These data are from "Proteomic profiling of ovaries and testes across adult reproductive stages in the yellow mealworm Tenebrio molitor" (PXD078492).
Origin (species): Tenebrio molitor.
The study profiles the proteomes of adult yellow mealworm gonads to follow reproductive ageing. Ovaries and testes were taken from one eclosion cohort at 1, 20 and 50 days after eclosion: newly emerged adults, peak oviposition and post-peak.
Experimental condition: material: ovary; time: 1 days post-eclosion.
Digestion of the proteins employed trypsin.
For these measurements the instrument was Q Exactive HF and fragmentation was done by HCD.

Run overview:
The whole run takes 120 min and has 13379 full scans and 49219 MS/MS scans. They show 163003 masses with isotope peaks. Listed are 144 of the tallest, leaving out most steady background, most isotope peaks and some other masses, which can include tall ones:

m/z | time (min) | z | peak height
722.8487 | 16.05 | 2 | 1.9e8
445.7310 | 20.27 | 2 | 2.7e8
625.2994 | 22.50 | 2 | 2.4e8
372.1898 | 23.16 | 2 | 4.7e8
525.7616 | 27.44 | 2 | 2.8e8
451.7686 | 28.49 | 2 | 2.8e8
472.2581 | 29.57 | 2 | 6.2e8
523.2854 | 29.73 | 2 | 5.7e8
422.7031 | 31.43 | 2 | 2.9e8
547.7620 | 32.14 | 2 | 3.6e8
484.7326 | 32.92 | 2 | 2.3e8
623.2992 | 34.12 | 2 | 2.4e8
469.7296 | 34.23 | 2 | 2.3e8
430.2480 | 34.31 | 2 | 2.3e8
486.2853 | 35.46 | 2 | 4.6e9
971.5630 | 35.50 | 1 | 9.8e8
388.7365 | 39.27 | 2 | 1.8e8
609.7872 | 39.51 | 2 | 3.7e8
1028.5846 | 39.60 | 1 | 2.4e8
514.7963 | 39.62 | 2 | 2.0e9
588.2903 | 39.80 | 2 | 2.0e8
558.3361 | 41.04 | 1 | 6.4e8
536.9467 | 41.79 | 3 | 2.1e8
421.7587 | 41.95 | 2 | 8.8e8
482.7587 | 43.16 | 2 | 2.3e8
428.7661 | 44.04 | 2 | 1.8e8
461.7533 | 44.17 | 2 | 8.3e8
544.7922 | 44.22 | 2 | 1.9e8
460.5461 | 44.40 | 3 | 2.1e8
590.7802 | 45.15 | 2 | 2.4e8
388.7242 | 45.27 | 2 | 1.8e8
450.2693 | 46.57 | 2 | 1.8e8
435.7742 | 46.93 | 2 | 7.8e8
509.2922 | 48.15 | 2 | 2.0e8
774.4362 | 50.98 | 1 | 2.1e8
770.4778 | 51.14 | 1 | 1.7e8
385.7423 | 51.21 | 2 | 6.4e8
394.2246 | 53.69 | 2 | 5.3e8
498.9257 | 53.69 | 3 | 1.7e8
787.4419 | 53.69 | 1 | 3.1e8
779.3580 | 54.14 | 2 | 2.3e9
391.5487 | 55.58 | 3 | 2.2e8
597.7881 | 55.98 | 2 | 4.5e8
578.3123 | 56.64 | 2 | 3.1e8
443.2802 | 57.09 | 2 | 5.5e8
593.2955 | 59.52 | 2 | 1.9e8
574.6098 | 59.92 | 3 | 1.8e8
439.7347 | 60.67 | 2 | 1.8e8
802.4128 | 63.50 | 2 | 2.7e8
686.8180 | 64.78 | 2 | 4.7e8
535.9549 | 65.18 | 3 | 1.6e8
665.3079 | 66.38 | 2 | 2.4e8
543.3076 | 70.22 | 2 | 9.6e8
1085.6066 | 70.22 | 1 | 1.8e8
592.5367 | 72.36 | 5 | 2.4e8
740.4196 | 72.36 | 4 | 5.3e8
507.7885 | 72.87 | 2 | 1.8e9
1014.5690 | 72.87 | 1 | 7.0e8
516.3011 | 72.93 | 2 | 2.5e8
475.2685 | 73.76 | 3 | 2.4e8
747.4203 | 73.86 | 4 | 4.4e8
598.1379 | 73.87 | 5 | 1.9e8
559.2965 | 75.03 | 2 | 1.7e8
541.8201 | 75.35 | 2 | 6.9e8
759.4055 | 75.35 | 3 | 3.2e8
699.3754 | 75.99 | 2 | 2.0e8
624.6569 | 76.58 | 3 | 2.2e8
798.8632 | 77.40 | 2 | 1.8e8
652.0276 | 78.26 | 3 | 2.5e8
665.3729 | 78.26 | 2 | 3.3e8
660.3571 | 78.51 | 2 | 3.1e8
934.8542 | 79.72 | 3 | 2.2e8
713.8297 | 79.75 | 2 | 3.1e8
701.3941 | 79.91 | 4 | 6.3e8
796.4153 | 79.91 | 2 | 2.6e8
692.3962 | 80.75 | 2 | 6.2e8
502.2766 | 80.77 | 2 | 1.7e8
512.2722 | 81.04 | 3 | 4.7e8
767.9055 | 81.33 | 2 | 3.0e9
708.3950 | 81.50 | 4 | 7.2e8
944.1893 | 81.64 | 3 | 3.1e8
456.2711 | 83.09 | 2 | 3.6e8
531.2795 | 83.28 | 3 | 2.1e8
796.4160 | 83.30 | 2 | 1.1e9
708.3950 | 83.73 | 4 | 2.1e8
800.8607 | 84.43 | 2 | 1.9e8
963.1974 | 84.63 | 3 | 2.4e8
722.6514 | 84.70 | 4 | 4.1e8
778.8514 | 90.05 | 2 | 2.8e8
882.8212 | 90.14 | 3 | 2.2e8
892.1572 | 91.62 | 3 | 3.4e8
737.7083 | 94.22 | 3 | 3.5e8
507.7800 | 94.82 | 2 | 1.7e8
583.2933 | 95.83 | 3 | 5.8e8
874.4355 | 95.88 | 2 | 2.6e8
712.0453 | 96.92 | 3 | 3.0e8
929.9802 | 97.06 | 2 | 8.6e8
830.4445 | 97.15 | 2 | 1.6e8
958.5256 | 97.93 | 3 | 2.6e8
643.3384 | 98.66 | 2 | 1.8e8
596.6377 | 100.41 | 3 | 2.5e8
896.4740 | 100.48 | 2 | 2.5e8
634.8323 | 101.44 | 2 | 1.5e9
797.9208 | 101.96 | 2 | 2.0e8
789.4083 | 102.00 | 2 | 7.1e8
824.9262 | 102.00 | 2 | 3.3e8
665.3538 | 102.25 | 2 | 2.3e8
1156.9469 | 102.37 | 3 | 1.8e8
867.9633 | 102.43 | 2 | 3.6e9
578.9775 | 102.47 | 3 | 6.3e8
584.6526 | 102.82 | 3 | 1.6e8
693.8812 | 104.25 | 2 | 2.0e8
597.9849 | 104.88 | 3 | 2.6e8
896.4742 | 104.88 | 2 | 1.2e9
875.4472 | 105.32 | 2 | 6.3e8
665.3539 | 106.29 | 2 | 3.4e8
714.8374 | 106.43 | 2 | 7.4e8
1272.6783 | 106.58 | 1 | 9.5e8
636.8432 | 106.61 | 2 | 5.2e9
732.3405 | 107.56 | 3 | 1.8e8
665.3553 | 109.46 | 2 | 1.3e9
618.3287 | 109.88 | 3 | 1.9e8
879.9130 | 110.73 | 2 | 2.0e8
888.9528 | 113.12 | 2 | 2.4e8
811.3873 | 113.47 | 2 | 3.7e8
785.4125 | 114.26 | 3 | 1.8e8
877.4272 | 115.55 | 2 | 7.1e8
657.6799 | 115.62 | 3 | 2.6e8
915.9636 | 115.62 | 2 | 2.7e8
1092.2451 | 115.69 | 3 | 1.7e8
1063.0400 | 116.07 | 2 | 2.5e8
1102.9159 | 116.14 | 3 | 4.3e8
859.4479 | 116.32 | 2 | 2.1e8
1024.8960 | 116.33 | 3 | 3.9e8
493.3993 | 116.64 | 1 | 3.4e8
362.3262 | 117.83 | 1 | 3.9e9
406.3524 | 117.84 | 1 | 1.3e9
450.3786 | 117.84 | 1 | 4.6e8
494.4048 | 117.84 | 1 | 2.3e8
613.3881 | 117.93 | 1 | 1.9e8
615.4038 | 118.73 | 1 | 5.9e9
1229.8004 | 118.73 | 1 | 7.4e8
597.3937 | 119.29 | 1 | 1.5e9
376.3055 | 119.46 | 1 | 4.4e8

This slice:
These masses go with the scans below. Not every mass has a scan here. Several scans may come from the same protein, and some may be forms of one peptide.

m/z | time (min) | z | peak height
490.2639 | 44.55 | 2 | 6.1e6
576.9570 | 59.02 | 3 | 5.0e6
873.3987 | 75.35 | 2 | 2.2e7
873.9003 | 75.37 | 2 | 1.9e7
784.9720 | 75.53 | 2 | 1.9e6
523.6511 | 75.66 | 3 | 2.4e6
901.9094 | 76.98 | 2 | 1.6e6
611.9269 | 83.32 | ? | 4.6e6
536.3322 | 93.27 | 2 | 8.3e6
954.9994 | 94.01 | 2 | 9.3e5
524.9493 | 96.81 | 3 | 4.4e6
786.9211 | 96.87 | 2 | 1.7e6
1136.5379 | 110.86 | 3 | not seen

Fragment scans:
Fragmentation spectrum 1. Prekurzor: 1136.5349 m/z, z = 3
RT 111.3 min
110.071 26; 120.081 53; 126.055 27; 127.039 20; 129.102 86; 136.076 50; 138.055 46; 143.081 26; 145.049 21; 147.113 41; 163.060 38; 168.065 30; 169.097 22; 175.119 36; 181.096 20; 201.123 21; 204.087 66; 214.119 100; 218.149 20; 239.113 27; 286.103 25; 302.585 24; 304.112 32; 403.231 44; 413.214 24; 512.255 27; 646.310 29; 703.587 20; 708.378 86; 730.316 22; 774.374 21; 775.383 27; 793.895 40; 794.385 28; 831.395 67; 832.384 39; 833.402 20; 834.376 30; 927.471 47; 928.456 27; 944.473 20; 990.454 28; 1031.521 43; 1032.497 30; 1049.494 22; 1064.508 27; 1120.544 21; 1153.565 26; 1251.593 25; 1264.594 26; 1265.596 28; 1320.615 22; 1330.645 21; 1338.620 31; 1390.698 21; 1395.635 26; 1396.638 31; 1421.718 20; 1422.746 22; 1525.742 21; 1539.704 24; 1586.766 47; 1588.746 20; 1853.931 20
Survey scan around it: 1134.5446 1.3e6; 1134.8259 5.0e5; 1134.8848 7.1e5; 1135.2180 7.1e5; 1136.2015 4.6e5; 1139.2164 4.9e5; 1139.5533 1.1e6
Best hit: HGGVNQQWFVNSDNTIVSASSNLAVDIC[Carbamidomethyl]DEK with an M+3 precursor
Conf.: 25%
Competing matches: GALRQDTEDVLRAIAYDPDC[Carbamidomethyl]NMIVDQC[Carbamidomethyl]IR (confidence 20%); something unlisted (confidence 55%)
Fragment annotation, assuming the first:
110.071 26 <imm H>; 120.081 53 <imm F>; 126.055 27 <?>; 127.039 20 <?>; 129.102 86 <y1-H2O>; 136.076 50 <?>; 138.055 46 <?>; 143.081 26 <?>; 145.049 21 <?>; 147.113 41 <y1>; 163.060 38 <?>; 168.065 30 <?>; 169.097 22 <?>; 175.119 36 <?>; 181.096 20 <?>; 201.123 21 <?>; 204.087 66 <?>; 214.119 100 <?>; 218.149 20 <?>; 239.113 27 <?>; 286.103 25 <?>; 302.585 24 <?>; 304.112 32 <?>; 403.231 44 <?>; 413.214 24 <?>; 512.255 27 <?>; 646.310 29 <?>; 703.587 20 <?>; 708.378 86 <?>; 730.316 22 <?>; 774.374 21 <?>; 775.383 27 <?>; 793.895 40 <?>; 794.385 28 <?>; 831.395 67 <?>; 832.384 39 <?>; 833.402 20 <?>; 834.376 30 <b15-NH3^2>; 927.471 47 <?>; 928.456 27 <?>; 944.473 20 <?>; 990.454 28 <?>; 1031.521 43 <?>; 1032.497 30 <?>; 1049.494 22 <?>; 1064.508 27 <?>; 1120.544 21 <?>; 1153.565 26 <b10>; 1251.593 25 <?>; 1264.594 26 <?>; 1265.596 28 <?>; 1320.615 22 <?>; 1330.645 21 <?>; 1338.620 31 <?>; 1390.698 21 <?>; 1395.635 26 <?>; 1396.638 31 <?>; 1421.718 20 <?>; 1422.746 22 <?>; 1525.742 21 <?>; 1539.704 24 <?>; 1586.766 47 <?>; 1588.746 20 <?>; 1853.931 20 <?>

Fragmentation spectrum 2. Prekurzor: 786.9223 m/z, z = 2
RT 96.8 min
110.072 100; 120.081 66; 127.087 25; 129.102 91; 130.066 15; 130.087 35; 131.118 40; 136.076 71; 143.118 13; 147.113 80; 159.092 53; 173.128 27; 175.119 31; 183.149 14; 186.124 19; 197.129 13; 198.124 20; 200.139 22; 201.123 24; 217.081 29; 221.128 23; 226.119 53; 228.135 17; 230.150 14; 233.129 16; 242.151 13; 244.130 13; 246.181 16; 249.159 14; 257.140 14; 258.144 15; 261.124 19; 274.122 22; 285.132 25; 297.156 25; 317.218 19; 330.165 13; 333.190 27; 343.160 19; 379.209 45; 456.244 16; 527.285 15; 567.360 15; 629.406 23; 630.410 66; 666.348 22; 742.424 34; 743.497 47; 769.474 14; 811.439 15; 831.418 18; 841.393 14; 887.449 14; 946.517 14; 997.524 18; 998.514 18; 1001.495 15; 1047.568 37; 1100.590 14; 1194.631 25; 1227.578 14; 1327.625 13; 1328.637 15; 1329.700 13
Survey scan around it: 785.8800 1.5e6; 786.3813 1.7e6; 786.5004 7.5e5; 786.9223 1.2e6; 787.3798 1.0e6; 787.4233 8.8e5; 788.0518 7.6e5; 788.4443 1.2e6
Best hit: LQHFTGFPAQLWK
Conf.: 99%
Fragment annotation:
110.072 100 <imm H>; 120.081 66 <imm F>; 127.087 25 <?>; 129.102 91 <y1-H2O>; 130.066 15 <?>; 130.087 35 <y1-NH3>; 131.118 40 <?>; 136.076 71 <?>; 143.118 13 <?>; 147.113 80 <y1>; 159.092 53 <imm W>; 173.128 27 <?>; 175.119 31 <?>; 183.149 14 <?>; 186.124 19 <?>; 197.129 13 <?>; 198.124 20 <?>; 200.139 22 <?>; 201.123 24 <?>; 217.081 29 <?>; 221.128 23 <?>; 226.119 53 <?>; 228.135 17 <?>; 230.150 14 <?>; 233.129 16 <?>; 242.151 13 <b2>; 244.130 13 <?>; 246.181 16 <?>; 249.159 14 <?>; 257.140 14 <?>; 258.144 15 <?>; 261.124 19 <?>; 274.122 22 <?>; 285.132 25 <?>; 297.156 25 <int. PAQ>; 317.218 19 <?>; 330.165 13 <?>; 333.190 27 <y2>; 343.160 19 <?>; 379.209 45 <b3>; 456.244 16 <?>; 527.285 15 <?>; 567.360 15 <?>; 629.406 23 <?>; 630.410 66 <?>; 666.348 22 <y11^2>; 742.424 34 <y6>; 743.497 47 <?>; 769.474 14 <?>; 811.439 15 <?>; 831.418 18 <b7>; 841.393 14 <?>; 887.449 14 <?>; 946.517 14 <y8>; 997.524 18 <?>; 998.514 18 <?>; 1001.495 15 <?>; 1047.568 37 <y9>; 1100.590 14 <?>; 1194.631 25 <y10>; 1227.578 14 <?>; 1327.625 13 <?>; 1328.637 15 <?>; 1329.700 13 <?>

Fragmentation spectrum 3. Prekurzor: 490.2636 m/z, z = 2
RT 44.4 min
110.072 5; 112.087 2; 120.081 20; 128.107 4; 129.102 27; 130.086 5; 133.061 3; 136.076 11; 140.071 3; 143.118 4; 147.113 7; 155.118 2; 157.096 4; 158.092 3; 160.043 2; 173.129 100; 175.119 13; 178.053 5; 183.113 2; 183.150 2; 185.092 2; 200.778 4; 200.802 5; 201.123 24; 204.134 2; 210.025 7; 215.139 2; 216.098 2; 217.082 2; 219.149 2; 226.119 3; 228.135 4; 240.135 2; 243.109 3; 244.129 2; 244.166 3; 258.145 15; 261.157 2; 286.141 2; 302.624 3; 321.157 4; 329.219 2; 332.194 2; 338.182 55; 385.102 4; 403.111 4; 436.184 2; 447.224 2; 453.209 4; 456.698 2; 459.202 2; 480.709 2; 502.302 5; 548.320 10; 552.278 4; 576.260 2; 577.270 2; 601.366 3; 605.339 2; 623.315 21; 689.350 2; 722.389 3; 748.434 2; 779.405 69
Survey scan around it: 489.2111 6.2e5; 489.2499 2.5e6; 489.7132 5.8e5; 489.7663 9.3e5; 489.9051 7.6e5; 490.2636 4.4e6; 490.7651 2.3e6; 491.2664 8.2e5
Best hit: TVGVAVDYR
Conf.: 99%
Fragment annotation:
110.072 5 <?>; 112.087 2 <imm R-NH3>; 120.081 20 <?>; 128.107 4 <?>; 129.102 27 <int. VG-CO>; 130.086 5 <?>; 133.061 3 <?>; 136.076 11 <imm Y>; 140.071 3 <?>; 143.118 4 <?>; 147.113 7 <?>; 155.118 2 <?>; 157.096 4 <int. VG>; 158.092 3 <y1-NH3>; 160.043 2 <?>; 173.129 100 <a2>; 175.119 13 <y1>; 178.053 5 <?>; 183.113 2 <b2-H2O>; 183.150 2 <?>; 185.092 2 <?>; 200.778 4 <?>; 200.802 5 <?>; 201.123 24 <b2>; 204.134 2 <?>; 210.025 7 <?>; 215.139 2 <?>; 216.098 2 <?>; 217.082 2 <?>; 219.149 2 <?>; 226.119 3 <?>; 228.135 4 <int. GVA>; 240.135 2 <b3-H2O>; 243.109 3 <?>; 244.129 2 <?>; 244.166 3 <?>; 258.145 15 <b3>; 261.157 2 <?>; 286.141 2 <int. AVD>; 302.624 3 <?>; 321.157 4 <y2-NH3>; 329.219 2 <?>; 332.194 2 <?>; 338.182 55 <y2>; 385.102 4 <?>; 403.111 4 <?>; 436.184 2 <y3-NH3>; 447.224 2 <?>; 453.209 4 <y3>; 456.698 2 <?>; 459.202 2 <?>; 480.709 2 <?>; 502.302 5 <?>; 548.320 10 <?>; 552.278 4 <y4>; 576.260 2 <?>; 577.270 2 <?>; 601.366 3 <?>; 605.339 2 <?>; 623.315 21 <y5>; 689.350 2 <?>; 722.389 3 <y6>; 748.434 2 <?>; 779.405 69 <y7>

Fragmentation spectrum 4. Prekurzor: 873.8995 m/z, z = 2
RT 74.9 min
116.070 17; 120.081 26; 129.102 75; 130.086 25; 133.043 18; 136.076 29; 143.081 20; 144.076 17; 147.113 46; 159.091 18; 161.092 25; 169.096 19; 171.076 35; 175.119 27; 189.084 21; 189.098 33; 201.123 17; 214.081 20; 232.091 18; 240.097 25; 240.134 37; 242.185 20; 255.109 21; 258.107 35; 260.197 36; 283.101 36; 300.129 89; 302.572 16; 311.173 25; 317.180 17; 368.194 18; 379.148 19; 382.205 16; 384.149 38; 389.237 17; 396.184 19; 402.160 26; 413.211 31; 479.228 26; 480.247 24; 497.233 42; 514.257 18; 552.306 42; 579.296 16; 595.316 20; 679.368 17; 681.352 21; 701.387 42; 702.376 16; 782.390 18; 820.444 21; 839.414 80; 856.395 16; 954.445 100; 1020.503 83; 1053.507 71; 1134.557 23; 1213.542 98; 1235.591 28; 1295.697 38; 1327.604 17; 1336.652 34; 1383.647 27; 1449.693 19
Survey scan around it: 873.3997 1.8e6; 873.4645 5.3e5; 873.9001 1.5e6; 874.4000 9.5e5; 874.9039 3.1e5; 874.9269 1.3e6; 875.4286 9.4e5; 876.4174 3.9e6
Best hit: STSSGLC[Carbamidomethyl]VDGTEYEIK with an M+1 precursor
Conf.: 99%
Fragment annotation:
116.070 17 <?>; 120.081 26 <?>; 129.102 75 <y1-H2O>; 130.086 25 <y1-NH3>; 133.043 18 <imm C(cam)>; 136.076 29 <imm Y>; 143.081 20 <?>; 144.076 17 <?>; 147.113 46 <y1>; 159.091 18 <?>; 161.092 25 <a2>; 169.096 19 <?>; 171.076 35 <b2-H2O>; 175.119 27 <?>; 189.084 21 <b2>; 189.098 33 <?>; 201.123 17 <?>; 214.081 20 <int. SSG-H2O>; 232.091 18 <int. SSG>; 240.097 25 <?>; 240.134 37 <?>; 242.185 20 <y2-H2O>; 255.109 21 <?>; 258.107 35 <b3-H2O>; 260.197 36 <y2>; 283.101 36 <?>; 300.129 89 <?>; 302.572 16 <?>; 311.173 25 <?>; 317.180 17 <?>; 368.194 18 <?>; 379.148 19 <?>; 382.205 16 <?>; 384.149 38 <?>; 389.237 17 <y3>; 396.184 19 <?>; 402.160 26 <b5-H2O>; 413.211 31 <?>; 479.228 26 <?>; 480.247 24 <?>; 497.233 42 <?>; 514.257 18 <?>; 552.306 42 <y4>; 579.296 16 <?>; 595.316 20 <?>; 679.368 17 <?>; 681.352 21 <y5>; 701.387 42 <?>; 702.376 16 <?>; 782.390 18 <y6>; 820.444 21 <?>; 839.414 80 <y7>; 856.395 16 <?>; 954.445 100 <y8>; 1020.503 83 <?>; 1053.507 71 <y9>; 1134.557 23 <?>; 1213.542 98 <y10>; 1235.591 28 <?>; 1295.697 38 <?>; 1327.604 17 <?>; 1336.652 34 <?>; 1383.647 27 <y12>; 1449.693 19 <?>

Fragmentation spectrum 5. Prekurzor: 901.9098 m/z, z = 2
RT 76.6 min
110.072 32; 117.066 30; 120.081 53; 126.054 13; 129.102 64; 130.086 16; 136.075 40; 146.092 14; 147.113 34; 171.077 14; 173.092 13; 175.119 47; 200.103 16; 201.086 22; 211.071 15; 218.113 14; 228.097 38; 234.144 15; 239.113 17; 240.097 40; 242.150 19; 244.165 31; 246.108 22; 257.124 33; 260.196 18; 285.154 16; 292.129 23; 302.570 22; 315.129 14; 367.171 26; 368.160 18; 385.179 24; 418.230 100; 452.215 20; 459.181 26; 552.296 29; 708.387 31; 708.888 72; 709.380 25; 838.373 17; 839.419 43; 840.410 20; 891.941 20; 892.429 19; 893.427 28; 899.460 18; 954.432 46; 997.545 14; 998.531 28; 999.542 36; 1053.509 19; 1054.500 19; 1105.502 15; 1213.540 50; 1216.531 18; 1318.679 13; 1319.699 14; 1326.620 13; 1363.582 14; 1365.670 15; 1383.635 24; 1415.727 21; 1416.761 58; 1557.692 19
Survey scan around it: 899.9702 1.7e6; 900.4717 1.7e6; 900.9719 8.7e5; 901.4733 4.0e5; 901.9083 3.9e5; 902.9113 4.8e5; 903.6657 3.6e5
Best hit: [Carbamidomethyl]-STSSGLC[Carbamidomethyl]VDGTEYEIK
Conf.: 60%
Competing matches: something unlisted (confidence 40%)
Fragment annotation:
110.072 32 <?>; 117.066 30 <a1>; 120.081 53 <?>; 126.054 13 <?>; 129.102 64 <y1-H2O>; 130.086 16 <y1-NH3>; 136.075 40 <imm Y>; 146.092 14 <?>; 147.113 34 <y1>; 171.077 14 <?>; 173.092 13 <?>; 175.119 47 <?>; 200.103 16 <?>; 201.086 22 <?>; 211.071 15 <?>; 218.113 14 <a2>; 228.097 38 <b2-H2O>; 234.144 15 <?>; 239.113 17 <?>; 240.097 40 <?>; 242.150 19 <?>; 244.165 31 <?>; 246.108 22 <b2>; 257.124 33 <?>; 260.196 18 <y2>; 285.154 16 <?>; 292.129 23 <?>; 302.570 22 <?>; 315.129 14 <b3-H2O>; 367.171 26 <?>; 368.160 18 <?>; 385.179 24 <?>; 418.230 100 <?>; 452.215 20 <?>; 459.181 26 <b5-H2O>; 552.296 29 <y4>; 708.387 31 <?>; 708.888 72 <?>; 709.380 25 <?>; 838.373 17 <?>; 839.419 43 <y7>; 840.410 20 <?>; 891.941 20 <?>; 892.429 19 <?>; 893.427 28 <?>; 899.460 18 <?>; 954.432 46 <y8>; 997.545 14 <?>; 998.531 28 <?>; 999.542 36 <?>; 1053.509 19 <y9>; 1054.500 19 <?>; 1105.502 15 <?>; 1213.540 50 <y10>; 1216.531 18 <?>; 1318.679 13 <?>; 1319.699 14 <?>; 1326.620 13 <y11>; 1363.582 14 <?>; 1365.670 15 <?>; 1383.635 24 <y12>; 1415.727 21 <?>; 1416.761 58 <?>; 1557.692 19 <y14>

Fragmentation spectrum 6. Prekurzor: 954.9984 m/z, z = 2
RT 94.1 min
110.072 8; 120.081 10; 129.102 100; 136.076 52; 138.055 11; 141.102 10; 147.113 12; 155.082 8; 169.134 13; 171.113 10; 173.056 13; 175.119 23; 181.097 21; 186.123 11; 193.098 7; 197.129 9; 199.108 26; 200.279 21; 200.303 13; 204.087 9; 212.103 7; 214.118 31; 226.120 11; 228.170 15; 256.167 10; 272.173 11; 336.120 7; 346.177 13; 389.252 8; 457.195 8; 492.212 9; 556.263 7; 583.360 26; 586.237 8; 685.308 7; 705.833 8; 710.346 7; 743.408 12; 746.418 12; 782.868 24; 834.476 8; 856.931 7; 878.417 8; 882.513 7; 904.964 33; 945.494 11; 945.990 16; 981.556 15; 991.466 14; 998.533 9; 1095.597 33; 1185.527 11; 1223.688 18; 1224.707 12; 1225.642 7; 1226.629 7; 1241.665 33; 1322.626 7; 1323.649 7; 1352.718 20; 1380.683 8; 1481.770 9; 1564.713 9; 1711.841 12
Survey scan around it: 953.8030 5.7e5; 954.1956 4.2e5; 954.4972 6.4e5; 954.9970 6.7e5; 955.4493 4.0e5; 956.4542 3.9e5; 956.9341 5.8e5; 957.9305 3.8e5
Best hit: VPTEEEKNFNAFITLR with an M+1 precursor
Conf.: 99%
Fragment annotation:
110.072 8 <?>; 120.081 10 <imm F>; 129.102 100 <?>; 136.076 52 <?>; 138.055 11 <?>; 141.102 10 <?>; 147.113 12 <?>; 155.082 8 <?>; 169.134 13 <a2>; 171.113 10 <?>; 173.056 13 <?>; 175.119 23 <y1>; 181.097 21 <?>; 186.123 11 <?>; 193.098 7 <?>; 197.129 9 <b2>; 199.108 26 <?>; 200.279 21 <?>; 200.303 13 <?>; 204.087 9 <?>; 212.103 7 <?>; 214.118 31 <?>; 226.120 11 <?>; 228.170 15 <?>; 256.167 10 <?>; 272.173 11 <?>; 336.120 7 <?>; 346.177 13 <?>; 389.252 8 <y3>; 457.195 8 <int. PTEE>; 492.212 9 <?>; 556.263 7 <b5>; 583.360 26 <?>; 586.237 8 <int. PTEEE>; 685.308 7 <b6>; 705.833 8 <?>; 710.346 7 <?>; 743.408 12 <?>; 746.418 12 <?>; 782.868 24 <?>; 834.476 8 <y7>; 856.931 7 <?>; 878.417 8 <?>; 882.513 7 <?>; 904.964 33 <y15^2>; 945.494 11 <prec-H2O^2>; 945.990 16 <prec-NH3^2>; 981.556 15 <y8>; 991.466 14 <?>; 998.533 9 <?>; 1095.597 33 <y9>; 1185.527 11 <?>; 1223.688 18 <y10>; 1224.707 12 <?>; 1225.642 7 <?>; 1226.629 7 <?>; 1241.665 33 <?>; 1322.626 7 <?>; 1323.649 7 <?>; 1352.718 20 <y11>; 1380.683 8 <?>; 1481.770 9 <y12>; 1564.713 9 <?>; 1711.841 12 <y14>

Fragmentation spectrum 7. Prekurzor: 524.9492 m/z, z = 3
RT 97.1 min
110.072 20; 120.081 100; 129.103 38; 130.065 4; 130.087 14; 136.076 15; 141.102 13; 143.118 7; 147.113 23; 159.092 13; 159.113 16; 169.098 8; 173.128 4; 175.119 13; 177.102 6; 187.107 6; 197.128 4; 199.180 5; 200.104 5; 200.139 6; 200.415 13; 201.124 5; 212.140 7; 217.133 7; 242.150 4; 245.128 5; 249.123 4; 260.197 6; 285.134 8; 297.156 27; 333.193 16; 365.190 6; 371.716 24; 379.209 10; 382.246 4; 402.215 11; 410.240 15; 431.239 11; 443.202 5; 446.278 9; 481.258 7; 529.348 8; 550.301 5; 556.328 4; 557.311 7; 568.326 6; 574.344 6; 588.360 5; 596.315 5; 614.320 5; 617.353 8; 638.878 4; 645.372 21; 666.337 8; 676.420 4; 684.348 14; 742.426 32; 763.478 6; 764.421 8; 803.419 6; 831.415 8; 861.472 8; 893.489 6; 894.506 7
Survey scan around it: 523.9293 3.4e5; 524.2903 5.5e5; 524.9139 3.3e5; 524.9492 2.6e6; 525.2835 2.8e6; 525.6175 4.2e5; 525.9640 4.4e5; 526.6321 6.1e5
The same neutral mass as scan 2, at another charge and at about the same time. Recurring here: that scan's b2, b3, b7, y1, y2 and y6.
Best hit: LQHFTGFPAQLWK
Conf.: 99%
Fragment annotation:
110.072 20 <imm H>; 120.081 100 <imm F>; 129.103 38 <y1-H2O>; 130.065 4 <?>; 130.087 14 <y1-NH3>; 136.076 15 <?>; 141.102 13 <int. PA-CO>; 143.118 7 <?>; 147.113 23 <y1>; 159.092 13 <imm W>; 159.113 16 <?>; 169.098 8 <int. PA>; 173.128 4 <?>; 175.119 13 <?>; 177.102 6 <?>; 187.107 6 <?>; 197.128 4 <?>; 199.180 5 <?>; 200.104 5 <int. AQ>; 200.139 6 <?>; 200.415 13 <?>; 201.124 5 <?>; 212.140 7 <?>; 217.133 7 <int. FP-CO>; 242.150 4 <b2>; 245.128 5 <int. FP>; 249.123 4 <int. FT>; 260.197 6 <?>; 285.134 8 <int. HF>; 297.156 27 <int. PAQ>; 333.193 16 <y2>; 365.190 6 <?>; 371.716 24 <y6^2>; 379.209 10 <b3>; 382.246 4 <?>; 402.215 11 <?>; 410.240 15 <int. PAQL>; 431.239 11 <?>; 443.202 5 <int. HFTG>; 446.278 9 <y3>; 481.258 7 <?>; 529.348 8 <?>; 550.301 5 <?>; 556.328 4 <y4-H2O>; 557.311 7 <y4-NH3>; 568.326 6 <?>; 574.344 6 <?>; 588.360 5 <?>; 596.315 5 <int. PAQLW>; 614.320 5 <?>; 617.353 8 <?>; 638.878 4 <?>; 645.372 21 <y5>; 666.337 8 <?>; 676.420 4 <?>; 684.348 14 <b6>; 742.426 32 <y6>; 763.478 6 <?>; 764.421 8 <?>; 803.419 6 <a7>; 831.415 8 <b7>; 861.472 8 <?>; 893.489 6 <?>; 894.506 7 <?>

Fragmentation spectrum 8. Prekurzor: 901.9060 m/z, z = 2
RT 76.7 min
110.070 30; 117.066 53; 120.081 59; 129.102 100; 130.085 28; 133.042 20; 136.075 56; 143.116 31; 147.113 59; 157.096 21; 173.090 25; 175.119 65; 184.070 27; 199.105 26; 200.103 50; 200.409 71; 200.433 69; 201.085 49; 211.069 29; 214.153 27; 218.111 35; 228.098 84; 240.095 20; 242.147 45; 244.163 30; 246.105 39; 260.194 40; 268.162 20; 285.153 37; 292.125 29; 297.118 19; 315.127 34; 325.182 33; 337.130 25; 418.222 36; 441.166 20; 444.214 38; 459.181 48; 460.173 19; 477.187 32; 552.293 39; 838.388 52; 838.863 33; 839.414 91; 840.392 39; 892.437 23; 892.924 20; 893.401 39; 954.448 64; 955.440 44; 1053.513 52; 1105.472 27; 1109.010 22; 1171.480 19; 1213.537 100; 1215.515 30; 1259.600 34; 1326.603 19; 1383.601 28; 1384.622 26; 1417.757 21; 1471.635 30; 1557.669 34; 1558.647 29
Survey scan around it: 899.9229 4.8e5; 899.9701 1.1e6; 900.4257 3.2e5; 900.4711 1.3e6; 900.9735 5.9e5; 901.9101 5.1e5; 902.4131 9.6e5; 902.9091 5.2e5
Best hit: [Carbamidomethyl]-STSSGLC[Carbamidomethyl]VDGTEYEIK
Conf.: 70%
Competing matches: something unlisted (confidence 30%)
Fragment annotation:
110.070 30 <?>; 117.066 53 <a1>; 120.081 59 <?>; 129.102 100 <y1-H2O>; 130.085 28 <y1-NH3>; 133.042 20 <imm C(cam)>; 136.075 56 <imm Y>; 143.116 31 <?>; 147.113 59 <y1>; 157.096 21 <?>; 173.090 25 <?>; 175.119 65 <?>; 184.070 27 <?>; 199.105 26 <?>; 200.103 50 <?>; 200.409 71 <?>; 200.433 69 <?>; 201.085 49 <?>; 211.069 29 <?>; 214.153 27 <?>; 218.111 35 <a2>; 228.098 84 <b2-H2O>; 240.095 20 <?>; 242.147 45 <?>; 244.163 30 <?>; 246.105 39 <b2>; 260.194 40 <y2>; 268.162 20 <?>; 285.153 37 <?>; 292.125 29 <?>; 297.118 19 <?>; 315.127 34 <b3-H2O>; 325.182 33 <?>; 337.130 25 <?>; 418.222 36 <?>; 441.166 20 <?>; 444.214 38 <?>; 459.181 48 <b5-H2O>; 460.173 19 <?>; 477.187 32 <b5>; 552.293 39 <y4>; 838.388 52 <?>; 838.863 33 <?>; 839.414 91 <y7>; 840.392 39 <?>; 892.437 23 <?>; 892.924 20 <?>; 893.401 39 <prec-NH3^2>; 954.448 64 <y8>; 955.440 44 <?>; 1053.513 52 <y9>; 1105.472 27 <?>; 1109.010 22 <?>; 1171.480 19 <?>; 1213.537 100 <y10>; 1215.515 30 <?>; 1259.600 34 <?>; 1326.603 19 <y11>; 1383.601 28 <?>; 1384.622 26 <?>; 1417.757 21 <?>; 1471.635 30 <?>; 1557.669 34 <y14>; 1558.647 29 <?>

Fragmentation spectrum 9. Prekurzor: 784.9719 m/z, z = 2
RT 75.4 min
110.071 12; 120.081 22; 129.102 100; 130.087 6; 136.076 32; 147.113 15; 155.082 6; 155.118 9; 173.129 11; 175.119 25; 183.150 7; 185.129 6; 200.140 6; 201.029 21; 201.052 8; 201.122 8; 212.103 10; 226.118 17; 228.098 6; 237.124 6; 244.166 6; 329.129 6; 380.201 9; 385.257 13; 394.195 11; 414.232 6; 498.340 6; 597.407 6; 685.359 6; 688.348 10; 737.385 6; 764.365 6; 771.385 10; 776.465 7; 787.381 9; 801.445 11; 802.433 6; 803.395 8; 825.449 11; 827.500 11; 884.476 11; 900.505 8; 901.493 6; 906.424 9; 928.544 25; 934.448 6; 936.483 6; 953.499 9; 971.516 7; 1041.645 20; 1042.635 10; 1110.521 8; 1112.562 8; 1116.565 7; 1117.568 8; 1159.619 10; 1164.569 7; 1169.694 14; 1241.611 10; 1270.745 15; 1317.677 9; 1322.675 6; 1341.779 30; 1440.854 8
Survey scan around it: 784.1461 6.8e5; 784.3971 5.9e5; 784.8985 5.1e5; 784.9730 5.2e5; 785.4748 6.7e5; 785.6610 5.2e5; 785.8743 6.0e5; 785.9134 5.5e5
Best hit: KVATQLTTEVLPIR
Conf.: 99%
Fragment annotation:
110.071 12 <?>; 120.081 22 <?>; 129.102 100 <?>; 130.087 6 <?>; 136.076 32 <?>; 147.113 15 <?>; 155.082 6 <?>; 155.118 9 <?>; 173.129 11 <?>; 175.119 25 <y1>; 183.150 7 <?>; 185.129 6 <?>; 200.140 6 <?>; 201.029 21 <?>; 201.052 8 <?>; 201.122 8 <?>; 212.103 10 <?>; 226.118 17 <?>; 228.098 6 <?>; 237.124 6 <?>; 244.166 6 <?>; 329.129 6 <?>; 380.201 9 <?>; 385.257 13 <y3>; 394.195 11 <?>; 414.232 6 <?>; 498.340 6 <y4>; 597.407 6 <y5>; 685.359 6 <?>; 688.348 10 <?>; 737.385 6 <?>; 764.365 6 <?>; 771.385 10 <?>; 776.465 7 <prec-NH3^2>; 787.381 9 <?>; 801.445 11 <?>; 802.433 6 <?>; 803.395 8 <?>; 825.449 11 <?>; 827.500 11 <y7>; 884.476 11 <?>; 900.505 8 <?>; 901.493 6 <?>; 906.424 9 <?>; 928.544 25 <y8>; 934.448 6 <?>; 936.483 6 <?>; 953.499 9 <?>; 971.516 7 <?>; 1041.645 20 <y9>; 1042.635 10 <?>; 1110.521 8 <?>; 1112.562 8 <?>; 1116.565 7 <?>; 1117.568 8 <?>; 1159.619 10 <?>; 1164.569 7 <?>; 1169.694 14 <y10>; 1241.611 10 <?>; 1270.745 15 <y11>; 1317.677 9 <?>; 1322.675 6 <?>; 1341.779 30 <y12>; 1440.854 8 <y13>

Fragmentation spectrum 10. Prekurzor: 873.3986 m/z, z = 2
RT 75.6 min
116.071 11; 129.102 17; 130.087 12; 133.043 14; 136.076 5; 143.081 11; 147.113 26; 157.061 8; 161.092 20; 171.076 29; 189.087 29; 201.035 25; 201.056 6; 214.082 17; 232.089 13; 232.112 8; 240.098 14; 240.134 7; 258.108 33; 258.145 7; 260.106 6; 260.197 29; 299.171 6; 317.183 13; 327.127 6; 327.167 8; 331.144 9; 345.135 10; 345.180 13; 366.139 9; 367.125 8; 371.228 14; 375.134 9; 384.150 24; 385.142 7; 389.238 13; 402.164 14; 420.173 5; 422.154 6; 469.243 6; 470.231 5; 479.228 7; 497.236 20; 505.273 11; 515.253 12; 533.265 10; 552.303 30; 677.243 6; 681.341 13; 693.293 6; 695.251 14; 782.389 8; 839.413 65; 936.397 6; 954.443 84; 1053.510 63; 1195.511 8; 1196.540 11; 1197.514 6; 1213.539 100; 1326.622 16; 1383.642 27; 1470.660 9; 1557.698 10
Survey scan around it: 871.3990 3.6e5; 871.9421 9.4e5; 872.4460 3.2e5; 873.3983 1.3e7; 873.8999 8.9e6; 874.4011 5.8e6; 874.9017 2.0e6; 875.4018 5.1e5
Best hit: STSSGLC[Carbamidomethyl]VDGTEYEIK
Conf.: 99%
Fragment annotation:
116.071 11 <?>; 129.102 17 <y1-H2O>; 130.087 12 <y1-NH3>; 133.043 14 <imm C(cam)>; 136.076 5 <imm Y>; 143.081 11 <?>; 147.113 26 <y1>; 157.061 8 <?>; 161.092 20 <a2>; 171.076 29 <b2-H2O>; 189.087 29 <b2>; 201.035 25 <?>; 201.056 6 <?>; 214.082 17 <?>; 232.089 13 <?>; 232.112 8 <int. C[Carbamidomethyl]V-CO>; 240.098 14 <?>; 240.134 7 <int. SGL-H2O>; 258.108 33 <b3-H2O>; 258.145 7 <int. SGL>; 260.106 6 <int. C[Carbamidomethyl]V>; 260.197 29 <y2>; 299.171 6 <?>; 317.183 13 <?>; 327.127 6 <?>; 327.167 8 <?>; 331.144 9 <int. GLC[Carbamidomethyl]>; 345.135 10 <b4-H2O>; 345.180 13 <?>; 366.139 9 <?>; 367.125 8 <?>; 371.228 14 <y3-H2O>; 375.134 9 <int. C[Carbamidomethyl]VD>; 384.150 24 <?>; 385.142 7 <?>; 389.238 13 <y3>; 402.164 14 <b5-H2O>; 420.173 5 <b5>; 422.154 6 <int. EYE>; 469.243 6 <?>; 470.231 5 <?>; 479.228 7 <?>; 497.236 20 <?>; 505.273 11 <?>; 515.253 12 <b6-H2O>; 533.265 10 <?>; 552.303 30 <y4>; 677.243 6 <?>; 681.341 13 <y5>; 693.293 6 <b7>; 695.251 14 <?>; 782.389 8 <y6>; 839.413 65 <y7>; 936.397 6 <?>; 954.443 84 <y8>; 1053.510 63 <y9>; 1195.511 8 <y10-H2O>; 1196.540 11 <?>; 1197.514 6 <?>; 1213.539 100 <y10>; 1326.622 16 <y11>; 1383.642 27 <y12>; 1470.660 9 <y13>; 1557.698 10 <y14>

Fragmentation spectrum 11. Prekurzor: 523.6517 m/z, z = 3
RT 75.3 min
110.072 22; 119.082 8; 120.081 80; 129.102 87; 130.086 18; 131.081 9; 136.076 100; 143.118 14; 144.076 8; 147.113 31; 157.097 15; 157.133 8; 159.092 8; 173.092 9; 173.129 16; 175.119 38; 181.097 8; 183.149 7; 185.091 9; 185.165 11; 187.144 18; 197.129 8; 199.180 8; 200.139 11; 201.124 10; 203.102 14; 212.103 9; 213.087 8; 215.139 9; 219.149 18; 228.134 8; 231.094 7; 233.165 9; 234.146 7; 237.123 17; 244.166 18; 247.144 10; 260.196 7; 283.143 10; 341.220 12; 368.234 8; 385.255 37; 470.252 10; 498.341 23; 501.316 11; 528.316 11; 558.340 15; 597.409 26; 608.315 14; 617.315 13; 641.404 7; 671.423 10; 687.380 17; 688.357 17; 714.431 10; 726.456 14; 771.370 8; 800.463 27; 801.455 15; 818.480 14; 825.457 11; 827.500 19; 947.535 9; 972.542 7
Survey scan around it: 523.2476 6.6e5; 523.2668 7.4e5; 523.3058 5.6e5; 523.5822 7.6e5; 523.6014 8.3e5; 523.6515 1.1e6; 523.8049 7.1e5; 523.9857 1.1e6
Same neutral mass as scan 9, in a different charge state and at about the same time. Shared peaks include scan 9's y1, y3, y4, y5 and y7.
Best hit: KVATQLTTEVLPIR
Conf.: 99%
Fragment annotation:
110.072 22 <?>; 119.082 8 <?>; 120.081 80 <?>; 129.102 87 <?>; 130.086 18 <?>; 131.081 9 <?>; 136.076 100 <?>; 143.118 14 <?>; 144.076 8 <?>; 147.113 31 <?>; 157.097 15 <?>; 157.133 8 <?>; 159.092 8 <?>; 173.092 9 <?>; 173.129 16 <?>; 175.119 38 <y1>; 181.097 8 <?>; 183.149 7 <?>; 185.091 9 <?>; 185.165 11 <?>; 187.144 18 <?>; 197.129 8 <?>; 199.180 8 <?>; 200.139 11 <?>; 201.124 10 <?>; 203.102 14 <?>; 212.103 9 <?>; 213.087 8 <?>; 215.139 9 <?>; 219.149 18 <?>; 228.134 8 <?>; 231.094 7 <?>; 233.165 9 <?>; 234.146 7 <?>; 237.123 17 <?>; 244.166 18 <?>; 247.144 10 <?>; 260.196 7 <?>; 283.143 10 <?>; 341.220 12 <?>; 368.234 8 <y3-NH3>; 385.255 37 <y3>; 470.252 10 <?>; 498.341 23 <y4>; 501.316 11 <?>; 528.316 11 <b5>; 558.340 15 <?>; 597.409 26 <y5>; 608.315 14 <?>; 617.315 13 <?>; 641.404 7 <b6>; 671.423 10 <?>; 687.380 17 <?>; 688.357 17 <?>; 714.431 10 <?>; 726.456 14 <y6>; 771.370 8 <?>; 800.463 27 <?>; 801.455 15 <?>; 818.480 14 <?>; 825.457 11 <?>; 827.500 19 <y7>; 947.535 9 <?>; 972.542 7 <b9>

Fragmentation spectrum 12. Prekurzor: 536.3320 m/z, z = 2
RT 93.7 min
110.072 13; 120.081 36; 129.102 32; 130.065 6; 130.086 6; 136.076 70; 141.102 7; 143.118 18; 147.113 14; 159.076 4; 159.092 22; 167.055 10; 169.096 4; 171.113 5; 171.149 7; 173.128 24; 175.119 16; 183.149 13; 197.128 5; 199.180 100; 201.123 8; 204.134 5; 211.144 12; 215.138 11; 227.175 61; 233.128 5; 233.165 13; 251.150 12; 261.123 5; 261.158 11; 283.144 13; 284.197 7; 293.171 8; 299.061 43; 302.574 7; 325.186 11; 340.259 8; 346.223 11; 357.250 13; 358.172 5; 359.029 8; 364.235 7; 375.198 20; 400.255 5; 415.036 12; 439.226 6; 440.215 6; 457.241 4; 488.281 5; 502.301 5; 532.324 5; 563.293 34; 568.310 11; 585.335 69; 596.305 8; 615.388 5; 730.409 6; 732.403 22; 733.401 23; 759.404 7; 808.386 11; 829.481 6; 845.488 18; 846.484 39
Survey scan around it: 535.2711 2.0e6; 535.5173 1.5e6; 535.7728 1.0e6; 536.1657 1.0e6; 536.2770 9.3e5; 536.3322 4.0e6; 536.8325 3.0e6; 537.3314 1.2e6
Best hit: LILFPINNK
Conf.: 99%
Fragment annotation:
110.072 13 <?>; 120.081 36 <imm F>; 129.102 32 <y1-H2O>; 130.065 6 <?>; 130.086 6 <y1-NH3>; 136.076 70 <?>; 141.102 7 <?>; 143.118 18 <?>; 147.113 14 <y1>; 159.076 4 <?>; 159.092 22 <?>; 167.055 10 <?>; 169.096 4 <?>; 171.113 5 <?>; 171.149 7 <?>; 173.128 24 <?>; 175.119 16 <?>; 183.149 13 <?>; 197.128 5 <?>; 199.180 100 <a2>; 201.123 8 <?>; 204.134 5 <?>; 211.144 12 <?>; 215.138 11 <?>; 227.175 61 <b2>; 233.128 5 <?>; 233.165 13 <?>; 251.150 12 <?>; 261.123 5 <?>; 261.158 11 <y2>; 283.144 13 <?>; 284.197 7 <?>; 293.171 8 <y5^2>; 299.061 43 <?>; 302.574 7 <?>; 325.186 11 <int. PIN>; 340.259 8 <b3>; 346.223 11 <?>; 357.250 13 <?>; 358.172 5 <y3-NH3>; 359.029 8 <?>; 364.235 7 <?>; 375.198 20 <y3>; 400.255 5 <?>; 415.036 12 <?>; 439.226 6 <int. PINN>; 440.215 6 <?>; 457.241 4 <?>; 488.281 5 <y4>; 502.301 5 <?>; 532.324 5 <?>; 563.293 34 <?>; 568.310 11 <y5-NH3>; 585.335 69 <y5>; 596.305 8 <?>; 615.388 5 <?>; 730.409 6 <?>; 732.403 22 <y6>; 733.401 23 <?>; 759.404 7 <?>; 808.386 11 <?>; 829.481 6 <?>; 845.488 18 <y7>; 846.484 39 <?>

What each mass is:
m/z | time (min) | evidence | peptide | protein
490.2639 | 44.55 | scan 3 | TVGVAVDYR | 60S ribosomal protein L13 (A0A8J6HJR6)
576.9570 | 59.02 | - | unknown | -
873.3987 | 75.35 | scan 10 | STSSGLC[Carbamidomethyl]VDGTEYEIK | Ricin B lectin domain-containing protein (A0A8J6HCD2)
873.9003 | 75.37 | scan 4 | STSSGLC[Carbamidomethyl]VDGTEYEIK with an M+1 precursor | Ricin B lectin domain-containing protein (A0A8J6HCD2)
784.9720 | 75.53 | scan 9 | KVATQLTTEVLPIR | 60S ribosomal protein L13 (A0A8J6HJR6)
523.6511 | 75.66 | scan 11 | KVATQLTTEVLPIR | 60S ribosomal protein L13 (A0A8J6HJR6)
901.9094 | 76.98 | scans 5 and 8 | [Carbamidomethyl]-STSSGLC[Carbamidomethyl]VDGTEYEIK (uncertain) | Ricin B lectin domain-containing protein (A0A8J6HCD2), if the peptide is right
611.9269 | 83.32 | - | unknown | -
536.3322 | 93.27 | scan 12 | LILFPINNK | 60S ribosomal protein L13 (A0A8J6HJR6)
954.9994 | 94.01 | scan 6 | VPTEEEKNFNAFITLR with an M+1 precursor | 60S ribosomal protein L13 (A0A8J6HJR6)
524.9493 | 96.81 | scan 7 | LQHFTGFPAQLWK | Ricin B lectin domain-containing protein (A0A8J6HCD2)
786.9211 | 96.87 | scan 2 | LQHFTGFPAQLWK | Ricin B lectin domain-containing protein (A0A8J6HCD2)
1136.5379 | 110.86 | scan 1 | HGGVNQQWFVNSDNTIVSASSNLAVDIC[Carbamidomethyl]DEK with an M+3 precursor (only a guess) | Ricin B lectin domain-containing protein (A0A8J6HCD2), if the peptide is right

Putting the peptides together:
- Scans 2, 4, 7 and 10: 2 peptides of Ricin B lectin domain-containing protein (GEV33_010580, A0A8J6HCD2). These scans cover residues 31-43 and 199-214 of its 321 residues. Scans 1, 5 and 8 may belong here too.
- Scans 3, 6, 9, 11 and 12: 4 peptides of 60S ribosomal protein L13 (GEV33_006890, A0A8J6HJR6). These scans cover residues 93-101, 124-132, 146-159 and 169-184 of its 541 residues.